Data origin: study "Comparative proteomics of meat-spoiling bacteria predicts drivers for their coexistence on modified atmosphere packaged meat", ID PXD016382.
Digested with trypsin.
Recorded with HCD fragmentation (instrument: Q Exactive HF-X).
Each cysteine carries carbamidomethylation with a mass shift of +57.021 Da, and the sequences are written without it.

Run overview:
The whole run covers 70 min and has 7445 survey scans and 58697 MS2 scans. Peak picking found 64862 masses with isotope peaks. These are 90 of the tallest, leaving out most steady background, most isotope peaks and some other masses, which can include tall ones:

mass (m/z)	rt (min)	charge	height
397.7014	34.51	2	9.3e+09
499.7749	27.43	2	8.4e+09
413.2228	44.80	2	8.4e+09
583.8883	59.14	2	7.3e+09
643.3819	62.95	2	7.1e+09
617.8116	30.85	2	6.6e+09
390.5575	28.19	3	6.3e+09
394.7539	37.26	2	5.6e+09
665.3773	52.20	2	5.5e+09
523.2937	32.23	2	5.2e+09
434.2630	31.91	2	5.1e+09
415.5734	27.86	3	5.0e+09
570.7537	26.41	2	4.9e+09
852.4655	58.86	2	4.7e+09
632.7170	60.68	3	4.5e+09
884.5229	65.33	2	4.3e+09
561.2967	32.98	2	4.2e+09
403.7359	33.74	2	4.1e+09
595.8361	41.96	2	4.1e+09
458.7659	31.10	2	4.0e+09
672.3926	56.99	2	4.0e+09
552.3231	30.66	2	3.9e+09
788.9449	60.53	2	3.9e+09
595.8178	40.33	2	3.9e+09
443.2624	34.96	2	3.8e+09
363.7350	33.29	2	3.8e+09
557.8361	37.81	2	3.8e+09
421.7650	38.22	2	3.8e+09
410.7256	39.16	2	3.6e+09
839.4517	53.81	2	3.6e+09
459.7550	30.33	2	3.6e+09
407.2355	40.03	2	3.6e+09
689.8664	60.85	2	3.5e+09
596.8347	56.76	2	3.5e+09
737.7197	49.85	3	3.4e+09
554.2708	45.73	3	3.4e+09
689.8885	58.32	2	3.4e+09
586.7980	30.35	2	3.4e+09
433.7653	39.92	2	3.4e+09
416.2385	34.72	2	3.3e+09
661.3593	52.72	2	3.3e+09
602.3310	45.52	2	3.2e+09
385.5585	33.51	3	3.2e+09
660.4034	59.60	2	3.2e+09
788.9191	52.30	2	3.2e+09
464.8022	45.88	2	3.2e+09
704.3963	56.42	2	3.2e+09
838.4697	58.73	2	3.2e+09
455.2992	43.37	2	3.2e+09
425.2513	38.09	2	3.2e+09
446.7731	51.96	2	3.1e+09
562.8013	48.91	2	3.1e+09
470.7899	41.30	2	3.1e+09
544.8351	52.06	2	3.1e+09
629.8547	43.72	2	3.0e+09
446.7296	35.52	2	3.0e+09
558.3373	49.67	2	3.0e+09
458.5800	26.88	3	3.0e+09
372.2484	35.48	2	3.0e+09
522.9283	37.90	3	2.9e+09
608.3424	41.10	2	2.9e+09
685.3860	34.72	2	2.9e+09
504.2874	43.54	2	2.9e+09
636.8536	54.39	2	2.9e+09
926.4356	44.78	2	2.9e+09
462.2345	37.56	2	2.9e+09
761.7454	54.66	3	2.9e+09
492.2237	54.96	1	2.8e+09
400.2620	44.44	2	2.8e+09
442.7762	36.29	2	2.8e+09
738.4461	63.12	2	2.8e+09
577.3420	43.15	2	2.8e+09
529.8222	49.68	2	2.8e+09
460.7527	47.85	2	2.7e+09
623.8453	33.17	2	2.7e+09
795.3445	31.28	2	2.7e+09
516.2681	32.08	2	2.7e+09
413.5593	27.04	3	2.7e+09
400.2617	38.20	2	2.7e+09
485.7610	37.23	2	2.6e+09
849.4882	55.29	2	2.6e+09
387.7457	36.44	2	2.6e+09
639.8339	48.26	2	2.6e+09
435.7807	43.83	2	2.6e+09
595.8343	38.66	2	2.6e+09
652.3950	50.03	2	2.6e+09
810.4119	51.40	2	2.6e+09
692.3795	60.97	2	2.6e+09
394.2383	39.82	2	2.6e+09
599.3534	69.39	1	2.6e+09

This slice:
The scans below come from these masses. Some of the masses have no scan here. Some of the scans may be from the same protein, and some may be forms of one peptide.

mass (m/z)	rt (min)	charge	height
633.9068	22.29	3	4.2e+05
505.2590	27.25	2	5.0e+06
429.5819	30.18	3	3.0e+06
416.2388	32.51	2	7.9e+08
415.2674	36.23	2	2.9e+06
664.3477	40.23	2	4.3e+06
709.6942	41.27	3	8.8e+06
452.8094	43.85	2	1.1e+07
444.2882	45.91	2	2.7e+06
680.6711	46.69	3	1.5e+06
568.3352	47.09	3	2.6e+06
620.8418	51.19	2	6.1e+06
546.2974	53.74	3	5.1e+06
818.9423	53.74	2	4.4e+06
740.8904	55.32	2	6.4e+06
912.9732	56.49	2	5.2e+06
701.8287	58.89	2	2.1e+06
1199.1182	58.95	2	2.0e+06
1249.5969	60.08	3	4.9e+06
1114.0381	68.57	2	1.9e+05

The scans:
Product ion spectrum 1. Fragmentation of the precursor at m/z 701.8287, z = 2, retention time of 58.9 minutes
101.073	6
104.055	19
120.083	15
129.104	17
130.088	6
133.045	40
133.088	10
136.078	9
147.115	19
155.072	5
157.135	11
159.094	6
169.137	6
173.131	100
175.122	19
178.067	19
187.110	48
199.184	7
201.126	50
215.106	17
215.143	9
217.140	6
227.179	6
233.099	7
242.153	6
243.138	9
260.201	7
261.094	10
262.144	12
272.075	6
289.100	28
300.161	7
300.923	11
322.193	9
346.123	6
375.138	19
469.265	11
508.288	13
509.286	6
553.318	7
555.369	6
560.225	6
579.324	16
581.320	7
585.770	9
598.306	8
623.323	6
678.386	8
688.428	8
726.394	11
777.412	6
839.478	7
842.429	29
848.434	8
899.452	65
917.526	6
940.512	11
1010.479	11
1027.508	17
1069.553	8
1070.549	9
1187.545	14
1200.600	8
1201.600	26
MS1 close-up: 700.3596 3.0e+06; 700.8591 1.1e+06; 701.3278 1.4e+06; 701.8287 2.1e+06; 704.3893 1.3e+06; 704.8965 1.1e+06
Matches:
* DVCQGPFEFFR with an M+1 precursor (high, 99%)
Assignments: 899.452 y7; 187.110 a2; 133.045 imm C(cam); 842.429 y6; 375.138 b3; 175.122 y1; 215.106 b2; 1027.508 y8; 120.083 imm F; 1187.545 y9; 469.265 y3; 1010.479 y8-NH3; 585.770 y9-NH3²⁺; 322.193 y2; 598.306 y4; 101.073 imm Q; 346.123 int. CQG; 560.225 b5

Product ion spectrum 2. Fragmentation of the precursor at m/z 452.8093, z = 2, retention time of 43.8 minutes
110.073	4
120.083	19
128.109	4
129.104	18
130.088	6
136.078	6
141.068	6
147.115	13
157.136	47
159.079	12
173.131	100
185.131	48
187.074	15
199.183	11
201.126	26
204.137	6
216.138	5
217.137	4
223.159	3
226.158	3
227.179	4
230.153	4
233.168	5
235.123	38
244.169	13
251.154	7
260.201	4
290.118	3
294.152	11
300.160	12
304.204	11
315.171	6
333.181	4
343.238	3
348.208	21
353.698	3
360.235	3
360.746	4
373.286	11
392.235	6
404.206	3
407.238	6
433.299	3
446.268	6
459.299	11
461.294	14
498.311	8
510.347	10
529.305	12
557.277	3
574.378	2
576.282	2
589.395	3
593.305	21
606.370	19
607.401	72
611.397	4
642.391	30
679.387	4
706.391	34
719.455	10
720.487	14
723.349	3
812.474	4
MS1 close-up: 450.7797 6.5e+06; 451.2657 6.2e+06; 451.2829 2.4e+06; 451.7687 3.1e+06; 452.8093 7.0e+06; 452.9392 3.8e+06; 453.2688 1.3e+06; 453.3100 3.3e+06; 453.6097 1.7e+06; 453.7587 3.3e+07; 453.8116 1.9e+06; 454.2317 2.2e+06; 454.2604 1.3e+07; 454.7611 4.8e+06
Matches:
* ALIPHILK (high, 99%)
Assignments: 607.401 y5; 185.131 b2; 157.136 a2; 348.208 int. IPH; 129.104 y1-H2O; 720.487 y6; 461.294 int. LIPH; 147.115 y1; 373.286 y3; 304.204 y5²⁺; 510.347 y4; 130.088 y1-NH3; 360.746 y6²⁺; 110.073 imm H; 260.201 y2

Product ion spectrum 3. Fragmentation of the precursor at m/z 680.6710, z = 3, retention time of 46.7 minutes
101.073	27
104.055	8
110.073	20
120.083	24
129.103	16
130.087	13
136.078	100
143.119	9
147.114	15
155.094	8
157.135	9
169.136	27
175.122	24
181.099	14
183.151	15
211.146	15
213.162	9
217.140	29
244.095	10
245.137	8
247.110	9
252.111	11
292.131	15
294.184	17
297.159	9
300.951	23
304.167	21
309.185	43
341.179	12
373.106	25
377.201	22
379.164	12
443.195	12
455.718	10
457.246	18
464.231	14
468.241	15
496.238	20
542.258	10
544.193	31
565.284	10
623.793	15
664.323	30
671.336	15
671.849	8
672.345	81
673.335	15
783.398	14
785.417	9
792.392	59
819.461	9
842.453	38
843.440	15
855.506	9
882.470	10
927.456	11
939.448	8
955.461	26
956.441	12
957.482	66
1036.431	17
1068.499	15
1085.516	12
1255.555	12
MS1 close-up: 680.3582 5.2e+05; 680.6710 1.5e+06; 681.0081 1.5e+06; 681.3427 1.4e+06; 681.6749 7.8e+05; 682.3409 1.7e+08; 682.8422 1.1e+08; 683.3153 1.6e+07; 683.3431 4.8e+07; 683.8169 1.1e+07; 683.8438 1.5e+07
Matches:
* LMNHPAQYQDGISQYFK (high, 99%)
Assignments: 136.078 imm Y; 672.345 y5; 957.482 y8; 792.392 b7; 842.453 y7; 664.323 b6; 217.140 a2; 101.073 imm Q; 955.461 b8; 120.083 imm F; 496.238 b4; 110.073 imm H; 457.246 y3; 294.184 y2; 129.103 y1-H2O; 292.131 int. QY; 147.114 y1; 1068.499 y9-NH3; 468.241 a4; 130.087 y1-NH3; 1255.555 b11; 1085.516 y9; 379.164 int. SQY; 927.456 a8; 252.111 int. NH; 542.258 b9²⁺; 244.095 int. QD; 297.159 int. PAQ; 785.417 y6; 104.055 imm M; 245.137 b2; 939.448 y8-H2O

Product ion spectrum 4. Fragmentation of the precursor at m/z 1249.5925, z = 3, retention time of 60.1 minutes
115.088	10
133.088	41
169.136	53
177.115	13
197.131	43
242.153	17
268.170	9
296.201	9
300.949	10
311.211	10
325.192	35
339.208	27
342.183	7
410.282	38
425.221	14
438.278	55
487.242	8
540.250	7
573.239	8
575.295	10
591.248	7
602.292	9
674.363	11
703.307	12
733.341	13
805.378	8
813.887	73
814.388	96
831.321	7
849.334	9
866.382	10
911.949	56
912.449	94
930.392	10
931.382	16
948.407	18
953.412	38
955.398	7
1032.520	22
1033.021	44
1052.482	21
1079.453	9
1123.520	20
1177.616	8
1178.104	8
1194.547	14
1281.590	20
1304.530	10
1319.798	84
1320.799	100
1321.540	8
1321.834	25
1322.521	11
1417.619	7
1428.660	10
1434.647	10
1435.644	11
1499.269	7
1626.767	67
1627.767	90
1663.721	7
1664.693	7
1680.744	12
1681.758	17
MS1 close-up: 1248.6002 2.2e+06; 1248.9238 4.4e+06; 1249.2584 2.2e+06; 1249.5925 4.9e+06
Matches:
* DLELVNQENPWAFAWIVDWPLFEYSEDFDR with an M+3 precursor (very low, 20%)
* DLELVN[Deamidated]QENPWAFAWIVDWPLFEYSEDFDR with an M+2 precursor (very low, 15%)
* DLELVNQEN[Deamidated]PWAFAWIVDWPLFEYSEDFDR with an M+2 precursor (very low, 10%)
Assignments, taking the likeliest candidate: 1627.767 b14; 931.382 y7; 1194.547 y19-H2O²⁺; 1417.619 y11

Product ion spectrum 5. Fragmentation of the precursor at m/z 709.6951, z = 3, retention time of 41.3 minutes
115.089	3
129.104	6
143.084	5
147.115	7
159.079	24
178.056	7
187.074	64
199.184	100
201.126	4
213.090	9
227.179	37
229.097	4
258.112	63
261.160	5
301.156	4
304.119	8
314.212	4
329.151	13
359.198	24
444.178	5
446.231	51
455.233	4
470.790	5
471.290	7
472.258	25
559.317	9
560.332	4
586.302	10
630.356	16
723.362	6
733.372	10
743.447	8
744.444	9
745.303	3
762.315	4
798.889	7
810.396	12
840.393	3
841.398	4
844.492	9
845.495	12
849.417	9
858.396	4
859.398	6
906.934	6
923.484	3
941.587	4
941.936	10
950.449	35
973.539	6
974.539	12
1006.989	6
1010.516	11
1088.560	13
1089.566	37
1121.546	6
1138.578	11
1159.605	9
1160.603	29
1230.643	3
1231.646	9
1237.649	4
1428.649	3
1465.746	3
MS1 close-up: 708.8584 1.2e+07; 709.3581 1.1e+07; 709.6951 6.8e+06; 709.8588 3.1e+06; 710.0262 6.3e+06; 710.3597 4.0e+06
Matches:
* LLSDTMNNVQSLSHNPNNK with an M+1 precursor (high, 99%)
Assignments: 199.184 a2; 227.179 b2; 950.449 y17²⁺; 472.258 y4; 810.396 y7; 1138.578 y10; 1010.516 y9; 586.302 y5; 941.936 y17-NH3²⁺; 733.372 y13²⁺; 849.417 y15²⁺; 304.119 int. SDT; 798.889 y14²⁺; 147.115 y1; 906.934 y16²⁺; 1121.546 y10-NH3; 1006.989 y18²⁺; 129.104 y1-H2O; 723.362 y6; 261.160 y2; 314.212 b3; 1237.649 y11; 455.233 y4-NH3; 923.484 y8; 1465.746 y13

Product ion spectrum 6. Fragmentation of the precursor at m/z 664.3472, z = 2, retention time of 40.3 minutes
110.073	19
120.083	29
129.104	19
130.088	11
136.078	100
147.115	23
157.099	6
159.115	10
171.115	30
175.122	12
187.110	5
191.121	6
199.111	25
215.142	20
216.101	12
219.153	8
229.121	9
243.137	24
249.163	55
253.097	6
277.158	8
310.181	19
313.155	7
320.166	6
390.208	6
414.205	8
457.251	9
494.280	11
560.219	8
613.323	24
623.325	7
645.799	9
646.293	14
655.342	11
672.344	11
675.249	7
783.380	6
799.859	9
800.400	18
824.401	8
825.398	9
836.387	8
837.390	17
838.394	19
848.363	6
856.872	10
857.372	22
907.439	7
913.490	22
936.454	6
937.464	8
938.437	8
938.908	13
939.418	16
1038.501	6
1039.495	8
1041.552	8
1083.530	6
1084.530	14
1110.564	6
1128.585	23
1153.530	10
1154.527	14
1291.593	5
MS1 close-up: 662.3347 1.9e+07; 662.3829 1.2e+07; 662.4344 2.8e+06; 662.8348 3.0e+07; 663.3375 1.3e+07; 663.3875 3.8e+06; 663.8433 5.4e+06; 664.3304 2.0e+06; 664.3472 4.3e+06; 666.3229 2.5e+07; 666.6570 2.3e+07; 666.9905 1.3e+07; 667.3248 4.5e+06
Matches:
* TPSQLQNTFYK with an M+1 precursor (high, 99%)
Assignments: 136.078 imm Y; 171.115 a2; 120.083 imm F; 199.111 b2; 613.323 y10²⁺; 1128.585 y9; 147.115 y1; 913.490 y7; 129.104 y1-H2O; 310.181 y2; 800.400 y6; 216.101 int. SQ; 672.344 y5; 130.088 y1-NH3; 457.251 y3; 414.205 b4; 1041.552 y8; 313.155 int. PSQ; 1110.564 y9-H2O; 783.380 y6-NH3

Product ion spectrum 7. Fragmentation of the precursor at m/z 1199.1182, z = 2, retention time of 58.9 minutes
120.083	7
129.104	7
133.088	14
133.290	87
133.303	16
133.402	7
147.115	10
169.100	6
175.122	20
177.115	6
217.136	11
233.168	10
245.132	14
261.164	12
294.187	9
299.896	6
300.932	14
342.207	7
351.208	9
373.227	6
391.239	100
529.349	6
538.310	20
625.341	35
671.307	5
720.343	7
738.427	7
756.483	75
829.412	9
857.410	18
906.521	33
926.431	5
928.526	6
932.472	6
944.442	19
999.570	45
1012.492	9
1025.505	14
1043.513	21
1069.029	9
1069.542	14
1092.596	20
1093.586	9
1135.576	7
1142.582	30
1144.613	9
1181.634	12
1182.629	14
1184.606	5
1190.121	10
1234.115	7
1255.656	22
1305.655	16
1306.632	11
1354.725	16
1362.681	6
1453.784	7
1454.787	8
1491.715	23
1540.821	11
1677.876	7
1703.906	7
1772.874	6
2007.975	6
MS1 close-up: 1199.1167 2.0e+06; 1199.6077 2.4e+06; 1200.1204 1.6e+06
Matches:
* FILCGEHSVVYGEPAISFPFK (high, 99%)
Assignments: 391.239 y3; 625.341 y5; 906.521 y8; 1142.582 b10; 1491.715 b13; 1255.656 y11; 1043.513 b9; 538.310 y4; 1092.596 y10; 944.442 b8; 857.410 b7; 1354.725 y12; 1305.655 b11; 245.132 int. FP; 1025.505 b9-H2O; 261.164 b2; 217.136 int. FP-CO; 1540.821 y14; 147.115 y1; 233.168 a2; 1190.121 precursor-H2O²⁺; 829.412 a7; 294.187 y2; 1069.029 y19²⁺; 1012.492 y18²⁺; 1454.787 y13 isotope; 1453.784 y13; 1677.876 y15; 129.104 y1-H2O; 120.083 imm F; 738.427 y6; 720.343 b6; 373.227 y3-H2O; 1772.874 b16; 1362.681 b12; 169.100 int. PA; 932.472 y17²⁺; 926.431 b8-H2O

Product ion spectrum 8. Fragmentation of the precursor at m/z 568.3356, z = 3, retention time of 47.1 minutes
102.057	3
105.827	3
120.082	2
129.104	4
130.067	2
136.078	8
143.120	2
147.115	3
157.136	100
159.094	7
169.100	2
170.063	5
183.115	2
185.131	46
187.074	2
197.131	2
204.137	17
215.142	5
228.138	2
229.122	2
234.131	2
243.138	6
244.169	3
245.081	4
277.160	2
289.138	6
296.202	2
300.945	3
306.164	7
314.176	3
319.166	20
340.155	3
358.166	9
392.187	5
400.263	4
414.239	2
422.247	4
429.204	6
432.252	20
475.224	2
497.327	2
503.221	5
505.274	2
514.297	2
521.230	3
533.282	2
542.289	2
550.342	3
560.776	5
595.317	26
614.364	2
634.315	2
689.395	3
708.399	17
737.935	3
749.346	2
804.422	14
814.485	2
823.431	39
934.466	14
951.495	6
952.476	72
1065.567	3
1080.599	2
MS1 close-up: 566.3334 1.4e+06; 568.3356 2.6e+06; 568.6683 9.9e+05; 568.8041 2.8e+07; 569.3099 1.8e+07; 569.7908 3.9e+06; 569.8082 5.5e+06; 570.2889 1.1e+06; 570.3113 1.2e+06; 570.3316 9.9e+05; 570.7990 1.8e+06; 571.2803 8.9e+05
Matches:
* INPVVVHETVASALPR with an M+1 precursor (very low, 30%)
Assignments: 737.935 y14²⁺; 102.057 imm E; 689.395 y13²⁺; 614.364 y6; 228.138 b2; 1080.599 y10; 814.485 y8

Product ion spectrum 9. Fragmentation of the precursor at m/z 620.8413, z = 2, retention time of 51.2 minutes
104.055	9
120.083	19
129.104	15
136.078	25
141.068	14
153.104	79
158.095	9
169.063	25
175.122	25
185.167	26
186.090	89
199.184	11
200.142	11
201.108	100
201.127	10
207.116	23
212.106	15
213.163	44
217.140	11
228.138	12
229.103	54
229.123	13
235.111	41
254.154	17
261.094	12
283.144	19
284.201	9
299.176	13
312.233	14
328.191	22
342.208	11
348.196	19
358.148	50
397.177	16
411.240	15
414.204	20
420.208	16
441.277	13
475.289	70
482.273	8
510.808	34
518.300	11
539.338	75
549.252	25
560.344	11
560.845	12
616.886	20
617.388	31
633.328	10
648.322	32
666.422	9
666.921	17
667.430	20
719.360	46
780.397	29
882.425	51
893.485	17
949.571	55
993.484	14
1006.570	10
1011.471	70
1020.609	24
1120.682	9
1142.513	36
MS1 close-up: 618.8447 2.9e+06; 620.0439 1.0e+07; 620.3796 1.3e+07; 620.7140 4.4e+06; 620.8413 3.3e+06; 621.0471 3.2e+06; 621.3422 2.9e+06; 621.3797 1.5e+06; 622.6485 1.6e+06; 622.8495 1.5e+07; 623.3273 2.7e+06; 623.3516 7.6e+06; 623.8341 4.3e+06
Matches:
* YALLFDGSQVK (fairly high, 90%)
Assignments: 235.111 b2; 780.397 b7; 136.078 imm Y; 207.116 a2; 120.083 imm F; 348.196 b3; 893.485 y8; 129.104 y1-H2O; 518.300 y5; 1006.570 y9; 633.328 y6
Likely also present: ANLDLVLVAPNAKPPVAR, charge 3, m/z 620.04; its peaks: 175.122 y1; 186.090 b2; 299.176 b3; 414.204 b4; 539.338 y5; 667.430 y6; 949.571 y9; 1020.609 y10

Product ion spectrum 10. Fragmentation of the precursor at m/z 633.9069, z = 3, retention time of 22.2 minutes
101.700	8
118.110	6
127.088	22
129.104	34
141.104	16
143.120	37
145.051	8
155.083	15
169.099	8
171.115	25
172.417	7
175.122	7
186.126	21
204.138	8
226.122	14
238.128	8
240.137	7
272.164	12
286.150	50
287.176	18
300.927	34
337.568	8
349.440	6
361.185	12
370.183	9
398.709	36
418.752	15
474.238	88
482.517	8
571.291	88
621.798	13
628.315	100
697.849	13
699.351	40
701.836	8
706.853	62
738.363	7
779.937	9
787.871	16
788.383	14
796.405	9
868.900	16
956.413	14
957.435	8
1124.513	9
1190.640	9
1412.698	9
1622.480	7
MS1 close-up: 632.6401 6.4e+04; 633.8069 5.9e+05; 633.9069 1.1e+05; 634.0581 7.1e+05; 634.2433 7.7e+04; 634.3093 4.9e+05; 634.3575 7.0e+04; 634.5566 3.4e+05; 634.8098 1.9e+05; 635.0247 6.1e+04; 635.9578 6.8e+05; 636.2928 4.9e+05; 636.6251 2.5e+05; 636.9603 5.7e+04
Matches: no peptide assigned

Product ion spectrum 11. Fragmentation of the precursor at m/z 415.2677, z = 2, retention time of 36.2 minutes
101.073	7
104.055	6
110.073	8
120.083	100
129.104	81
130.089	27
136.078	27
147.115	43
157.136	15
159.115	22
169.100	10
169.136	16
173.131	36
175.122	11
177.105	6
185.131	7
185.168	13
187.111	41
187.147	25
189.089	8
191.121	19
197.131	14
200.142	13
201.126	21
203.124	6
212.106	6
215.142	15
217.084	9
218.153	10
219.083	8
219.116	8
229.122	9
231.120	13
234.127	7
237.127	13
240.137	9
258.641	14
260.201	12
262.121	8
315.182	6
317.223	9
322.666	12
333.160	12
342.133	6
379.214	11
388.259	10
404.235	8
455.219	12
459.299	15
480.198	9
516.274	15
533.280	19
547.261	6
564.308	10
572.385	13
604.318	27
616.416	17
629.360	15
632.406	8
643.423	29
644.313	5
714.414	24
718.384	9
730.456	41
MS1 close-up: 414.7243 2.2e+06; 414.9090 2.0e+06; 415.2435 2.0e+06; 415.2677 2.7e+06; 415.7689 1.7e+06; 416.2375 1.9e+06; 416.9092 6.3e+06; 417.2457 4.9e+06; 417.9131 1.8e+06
Matches:
* VSALAAGIK (high, 99%)
Assignments: 129.104 y1-H2O; 147.115 y1; 730.456 y8; 187.111 b2; 643.423 y7; 130.089 y1-NH3; 159.115 a2; 459.299 y5; 572.385 y6; 260.201 y2; 169.100 b2-H2O; 388.259 y4; 240.137 b3-H2O; 317.223 y3

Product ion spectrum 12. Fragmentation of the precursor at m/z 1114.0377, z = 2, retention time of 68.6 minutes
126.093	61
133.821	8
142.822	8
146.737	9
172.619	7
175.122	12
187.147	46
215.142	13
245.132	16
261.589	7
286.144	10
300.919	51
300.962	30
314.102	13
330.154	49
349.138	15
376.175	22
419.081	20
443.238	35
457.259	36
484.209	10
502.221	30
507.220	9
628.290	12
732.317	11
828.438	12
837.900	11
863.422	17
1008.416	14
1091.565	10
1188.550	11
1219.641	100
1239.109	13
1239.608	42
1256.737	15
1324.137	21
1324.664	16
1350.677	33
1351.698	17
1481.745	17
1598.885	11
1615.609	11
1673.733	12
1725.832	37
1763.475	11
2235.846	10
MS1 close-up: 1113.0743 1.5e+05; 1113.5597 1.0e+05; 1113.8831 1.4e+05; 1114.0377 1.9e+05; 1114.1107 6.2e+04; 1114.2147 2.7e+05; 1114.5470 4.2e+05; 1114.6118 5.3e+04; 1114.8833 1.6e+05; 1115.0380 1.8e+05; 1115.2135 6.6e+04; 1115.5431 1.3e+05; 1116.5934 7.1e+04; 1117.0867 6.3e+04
Matches: not identified

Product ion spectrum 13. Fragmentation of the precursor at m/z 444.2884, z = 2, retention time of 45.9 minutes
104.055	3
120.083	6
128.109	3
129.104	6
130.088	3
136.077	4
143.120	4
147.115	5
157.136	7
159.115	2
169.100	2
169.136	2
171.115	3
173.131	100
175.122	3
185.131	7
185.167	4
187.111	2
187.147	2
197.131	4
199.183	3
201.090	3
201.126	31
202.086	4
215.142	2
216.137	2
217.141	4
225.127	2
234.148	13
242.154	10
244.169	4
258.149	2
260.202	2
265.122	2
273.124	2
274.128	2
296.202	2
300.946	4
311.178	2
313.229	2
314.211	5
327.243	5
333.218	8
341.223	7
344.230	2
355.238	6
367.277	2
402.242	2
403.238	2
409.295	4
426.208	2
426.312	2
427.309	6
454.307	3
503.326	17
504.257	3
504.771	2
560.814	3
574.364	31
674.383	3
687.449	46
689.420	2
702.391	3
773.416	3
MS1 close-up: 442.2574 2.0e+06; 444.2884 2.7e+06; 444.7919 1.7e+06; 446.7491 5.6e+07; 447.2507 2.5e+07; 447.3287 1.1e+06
Matches:
* SIIAGLVSK (fairly high, 90%)
Assignments: 173.131 a2; 687.449 y7; 201.126 b2; 574.364 y6; 503.326 y5; 234.148 y2; 242.154 int. IAG; 333.218 y3; 185.131 int. IA; 341.223 int. AGLV; 157.136 int. IA-CO; 129.104 y1-H2O; 355.238 int. IIAG; 147.115 y1; 314.211 b3; 143.120 int. GL-CO; 171.115 int. GL; 130.088 y1-NH3; 216.137 y2-H2O; 296.202 b3-H2O; 215.142 y4-NH3²⁺; 344.230 y7²⁺; 159.115 int. VS-CO; 187.111 int. VS; 169.100 int. VS-H2O

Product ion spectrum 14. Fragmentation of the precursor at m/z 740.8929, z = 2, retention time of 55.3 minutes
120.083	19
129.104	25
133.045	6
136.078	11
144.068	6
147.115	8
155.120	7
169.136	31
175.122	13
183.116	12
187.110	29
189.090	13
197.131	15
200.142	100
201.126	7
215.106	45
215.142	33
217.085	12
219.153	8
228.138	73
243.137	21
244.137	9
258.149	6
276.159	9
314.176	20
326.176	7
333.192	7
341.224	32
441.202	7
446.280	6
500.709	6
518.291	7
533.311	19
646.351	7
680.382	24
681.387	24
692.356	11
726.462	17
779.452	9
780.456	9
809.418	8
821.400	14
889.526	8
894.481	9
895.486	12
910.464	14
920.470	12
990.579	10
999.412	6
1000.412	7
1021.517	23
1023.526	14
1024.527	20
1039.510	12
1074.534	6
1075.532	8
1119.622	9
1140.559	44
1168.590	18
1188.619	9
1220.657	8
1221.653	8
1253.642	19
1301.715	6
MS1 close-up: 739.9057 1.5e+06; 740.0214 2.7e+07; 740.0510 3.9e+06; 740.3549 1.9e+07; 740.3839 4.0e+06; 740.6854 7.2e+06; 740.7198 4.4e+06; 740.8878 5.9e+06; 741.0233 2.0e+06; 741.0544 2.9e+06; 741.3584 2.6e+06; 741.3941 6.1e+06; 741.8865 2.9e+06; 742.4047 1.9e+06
Matches:
* NLITETYQEIEK (high, 99%)
Assignments: 200.142 a2; 228.138 b2; 1140.559 y9; 341.224 b3; 129.104 y1-H2O; 1253.642 y10; 910.464 y7; 1039.510 y8; 136.078 imm Y; 276.159 y2; 147.115 y1; 809.418 y6; 518.291 y4; 646.351 y5; 258.149 y2-H2O; 1074.534 b9-H2O
Likely also present: DVVFTVESTLDEK, charge 2, m/z 741.38; its peaks: 215.106 b2; 314.176 b3; 692.356 y6; 821.400 y7; 920.470 y8; 1021.517 y9; 1168.590 y10

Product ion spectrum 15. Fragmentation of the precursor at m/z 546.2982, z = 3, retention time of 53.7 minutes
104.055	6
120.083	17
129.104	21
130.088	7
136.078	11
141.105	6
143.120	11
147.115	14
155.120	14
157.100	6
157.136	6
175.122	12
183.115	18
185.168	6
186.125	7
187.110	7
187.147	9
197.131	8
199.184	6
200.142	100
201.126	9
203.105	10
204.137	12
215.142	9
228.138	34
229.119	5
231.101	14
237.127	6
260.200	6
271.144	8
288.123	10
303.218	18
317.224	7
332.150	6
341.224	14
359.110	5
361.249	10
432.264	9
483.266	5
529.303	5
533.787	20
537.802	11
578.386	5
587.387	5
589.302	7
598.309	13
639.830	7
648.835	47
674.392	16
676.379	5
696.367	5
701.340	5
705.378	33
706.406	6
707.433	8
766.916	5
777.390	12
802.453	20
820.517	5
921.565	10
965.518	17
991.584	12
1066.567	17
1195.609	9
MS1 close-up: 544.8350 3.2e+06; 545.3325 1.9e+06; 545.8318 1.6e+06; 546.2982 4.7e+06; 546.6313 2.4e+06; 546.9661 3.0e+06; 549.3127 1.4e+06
Compared with scan 14, this peptide measures about 156.10 Da heavier. Recurring here: that scan's b2 and b3. Moved by the same mass: scan 14's y1 to 303.218 (y2 here), y2 to 432.264 (y3 here), y4 to 674.392 (y5 here), y5 to 802.453 (y6 here), y6 to 965.518 (y7 here).
Matches:
* NLITETYQEIEKR (high, 99%)
Assignments: 200.142 a2; 648.835 y10²⁺; 228.138 b2; 705.378 y11²⁺; 802.453 y6; 533.787 y8²⁺; 303.218 y2; 1066.567 y8; 965.518 y7; 674.392 y5; 341.224 b3; 231.101 int. TE; 598.309 y9²⁺; 175.122 y1; 136.078 imm Y; 203.105 int. TE-CO; 1195.609 y9; 432.264 y3; 215.142 int. IT; 187.147 int. IT-CO; 197.131 int. IT-H2O; 639.830 y10-H2O²⁺; 589.302 y9-H2O²⁺; 332.150 int. TET; 696.367 y11-H2O²⁺; 483.266 y7²⁺

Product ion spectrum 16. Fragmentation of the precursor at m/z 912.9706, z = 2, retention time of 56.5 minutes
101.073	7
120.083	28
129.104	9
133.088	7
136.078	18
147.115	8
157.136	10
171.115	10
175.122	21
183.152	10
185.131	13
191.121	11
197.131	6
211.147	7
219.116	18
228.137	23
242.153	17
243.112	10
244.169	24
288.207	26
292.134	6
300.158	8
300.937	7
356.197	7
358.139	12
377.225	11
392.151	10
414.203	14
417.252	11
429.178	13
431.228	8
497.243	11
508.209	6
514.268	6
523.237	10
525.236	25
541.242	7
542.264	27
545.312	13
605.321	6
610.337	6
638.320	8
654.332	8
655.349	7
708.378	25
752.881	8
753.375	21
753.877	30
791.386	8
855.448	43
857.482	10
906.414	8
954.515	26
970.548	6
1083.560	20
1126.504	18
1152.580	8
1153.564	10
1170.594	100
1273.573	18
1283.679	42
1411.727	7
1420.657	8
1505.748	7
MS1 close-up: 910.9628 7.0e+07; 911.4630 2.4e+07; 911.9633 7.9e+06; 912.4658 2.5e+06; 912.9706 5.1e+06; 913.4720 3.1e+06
Matches:
* IADNQISEVFYQEIR (high, 99%)
Assignments: 1170.594 y9; 855.448 y6; 1283.679 y10; 120.083 imm F; 542.264 b5; 288.207 y2; 954.515 y7; 525.236 b5-NH3; 708.378 y5; 175.122 y1; 1083.560 y8; 136.078 imm Y; 414.203 b4; 545.312 y4; 185.131 b2; 429.178 int. ADNQ; 358.139 int. DNQ; 417.252 y3; 243.112 int. NQ; 1153.564 y9-NH3; 157.136 a2; 300.158 b3; 638.320 b6-NH3; 1152.580 y9-H2O; 101.073 imm Q; 655.349 b6; 356.197 int. NQI; 514.268 a5; 292.134 int. YQ
Likely also present: LGAYFFGYDGESLEEK, charge 2, m/z 912.94; its peaks: 147.115 y1; 171.115 b2; 242.153 b3; 605.321 y5; 791.386 y7; 906.414 y8; 1126.504 y10; 1273.573 y11; 1420.657 b13

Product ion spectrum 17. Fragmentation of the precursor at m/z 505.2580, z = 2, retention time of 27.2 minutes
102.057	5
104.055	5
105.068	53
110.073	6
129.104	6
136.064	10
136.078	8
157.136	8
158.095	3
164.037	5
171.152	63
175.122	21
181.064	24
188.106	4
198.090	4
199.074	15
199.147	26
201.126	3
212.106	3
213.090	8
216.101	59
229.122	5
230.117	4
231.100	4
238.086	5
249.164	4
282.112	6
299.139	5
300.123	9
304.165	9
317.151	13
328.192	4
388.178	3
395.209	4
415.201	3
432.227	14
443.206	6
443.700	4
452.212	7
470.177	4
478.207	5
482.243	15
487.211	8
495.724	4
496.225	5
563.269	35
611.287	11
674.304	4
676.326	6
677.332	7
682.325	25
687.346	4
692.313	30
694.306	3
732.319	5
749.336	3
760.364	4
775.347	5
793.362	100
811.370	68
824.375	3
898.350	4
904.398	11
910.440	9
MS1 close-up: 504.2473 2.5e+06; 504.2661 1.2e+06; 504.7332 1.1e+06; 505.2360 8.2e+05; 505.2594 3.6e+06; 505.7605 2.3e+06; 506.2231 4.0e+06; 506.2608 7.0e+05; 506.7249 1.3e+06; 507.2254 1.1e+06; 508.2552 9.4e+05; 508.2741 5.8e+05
Matches:
* VVEAESGYR (high, 99%)
Assignments: 793.362 y7-H2O; 811.370 y7; 171.152 a2; 199.147 b2; 682.325 y6; 175.122 y1; 482.243 y4; 611.287 y5; 910.440 y8; 136.078 imm Y; 229.122 int. VE; 102.057 imm E; 395.209 y3; 328.192 b3; 158.095 y1-NH3; 201.126 int. VE-CO

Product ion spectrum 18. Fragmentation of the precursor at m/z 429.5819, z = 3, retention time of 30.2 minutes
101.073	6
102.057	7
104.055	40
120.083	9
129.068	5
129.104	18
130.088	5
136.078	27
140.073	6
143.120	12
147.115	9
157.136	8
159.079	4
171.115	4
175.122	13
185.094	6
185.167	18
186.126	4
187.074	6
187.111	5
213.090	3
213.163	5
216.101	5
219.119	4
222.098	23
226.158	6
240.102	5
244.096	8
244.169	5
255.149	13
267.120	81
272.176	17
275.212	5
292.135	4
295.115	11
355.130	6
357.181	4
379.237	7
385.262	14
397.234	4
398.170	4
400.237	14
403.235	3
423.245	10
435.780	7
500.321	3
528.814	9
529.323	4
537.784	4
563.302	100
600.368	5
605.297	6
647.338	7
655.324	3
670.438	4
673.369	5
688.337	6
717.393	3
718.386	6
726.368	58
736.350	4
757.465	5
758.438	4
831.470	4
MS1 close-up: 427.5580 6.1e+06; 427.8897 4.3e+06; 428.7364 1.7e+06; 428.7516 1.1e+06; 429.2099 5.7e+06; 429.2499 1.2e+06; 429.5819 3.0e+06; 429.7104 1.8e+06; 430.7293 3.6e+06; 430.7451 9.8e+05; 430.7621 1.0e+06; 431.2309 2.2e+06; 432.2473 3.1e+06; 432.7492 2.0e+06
Matches:
* QTGELSGLKQPK with an M+1 precursor (fairly high, 90%)
Assignments: 129.104 y1-H2O; 423.245 precursor-H2O³⁺; 528.814 y10²⁺; 147.115 y1; 379.237 y7²⁺; 102.057 imm E; 435.780 y8²⁺; 226.158 y2-H2O; 101.073 a1; 244.169 y2; 757.465 y7; 130.088 y1-NH3; 670.438 y6; 398.170 b4-H2O; 213.090 b2-NH3; 500.321 y4

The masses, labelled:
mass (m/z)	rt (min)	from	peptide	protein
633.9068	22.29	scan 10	unknown	-
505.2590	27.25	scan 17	VVEAESGYR	Cellobiose phosphorylase (A0A291KDV8)
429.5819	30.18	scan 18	QTGELSGLKQPK with an M+1 precursor	Cellobiose phosphorylase (A0A291KDV8)
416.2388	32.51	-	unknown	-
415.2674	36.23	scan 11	VSALAAGIK	Cellobiose phosphorylase (A0A291KDV8)
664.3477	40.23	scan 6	TPSQLQNTFYK with an M+1 precursor	Putative motility gene repressor MogR (A0A1D2LUA1)
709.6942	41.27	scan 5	LLSDTMNNVQSLSHNPNNK with an M+1 precursor	Putative motility gene repressor MogR (A0A1D2LUA1)
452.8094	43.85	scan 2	ALIPHILK	mvk
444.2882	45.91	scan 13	SIIAGLVSK	Cellobiose phosphorylase (A0A291KDV8)
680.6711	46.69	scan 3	LMNHPAQYQDGISQYFK	Cellobiose phosphorylase (A0A291KDV8)
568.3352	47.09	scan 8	INPVVVHETVASALPR with an M+1 precursor (only a guess)	Cellobiose phosphorylase (A0A291KDV8), if the peptide is right
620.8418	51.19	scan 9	YALLFDGSQVK	Cellobiose phosphorylase (A0A291KDV8)
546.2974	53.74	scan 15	NLITETYQEIEKR	Putative motility gene repressor MogR (A0A1D2LUA1)
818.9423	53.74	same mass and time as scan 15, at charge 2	NLITETYQEIEKR	Putative motility gene repressor MogR (A0A1D2LUA1)
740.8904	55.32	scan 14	NLITETYQEIEK	Putative motility gene repressor MogR (A0A1D2LUA1)
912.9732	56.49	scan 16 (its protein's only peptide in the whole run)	IADNQISEVFYQEIR	ydfG (rests on one peptide)
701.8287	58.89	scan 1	DVCQGPFEFFR with an M+1 precursor	Cellobiose phosphorylase (A0A291KDV8)
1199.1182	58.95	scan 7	FILCGEHSVVYGEPAISFPFK	mvk
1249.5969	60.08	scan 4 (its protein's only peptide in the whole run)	DLELVNQENPWAFAWIVDWPLFEYSEDFDR with an M+3 precursor (only a guess)	aspS, if the peptide is right (rests on one peptide)
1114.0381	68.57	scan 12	unknown	-

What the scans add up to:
- Scans 1, 3, 9, 11, 13, 17 and 18: 7 peptides of Cellobiose phosphorylase (CNY62_02920, A0A291KDV8). These scans cover residues 145-153, 194-205, 494-504, 614-624, 782-790, 839-847 and 869-885 of its 1088 residues. Scan 8 may belong here too.
- Scans 2 and 7: 2 peptides of Mevalonate kinase (mvk, A0A1D2LEX1). These scans cover residues 11-31 and 70-77 of its 309 residues.
- Scans 5, 6, 14 and 15: 4 peptides of Putative motility gene repressor MogR (BTBSAS_40082, A0A1D2LUA1). These scans cover residues 47-59, 112-122 and 174-192 of its 303 residues.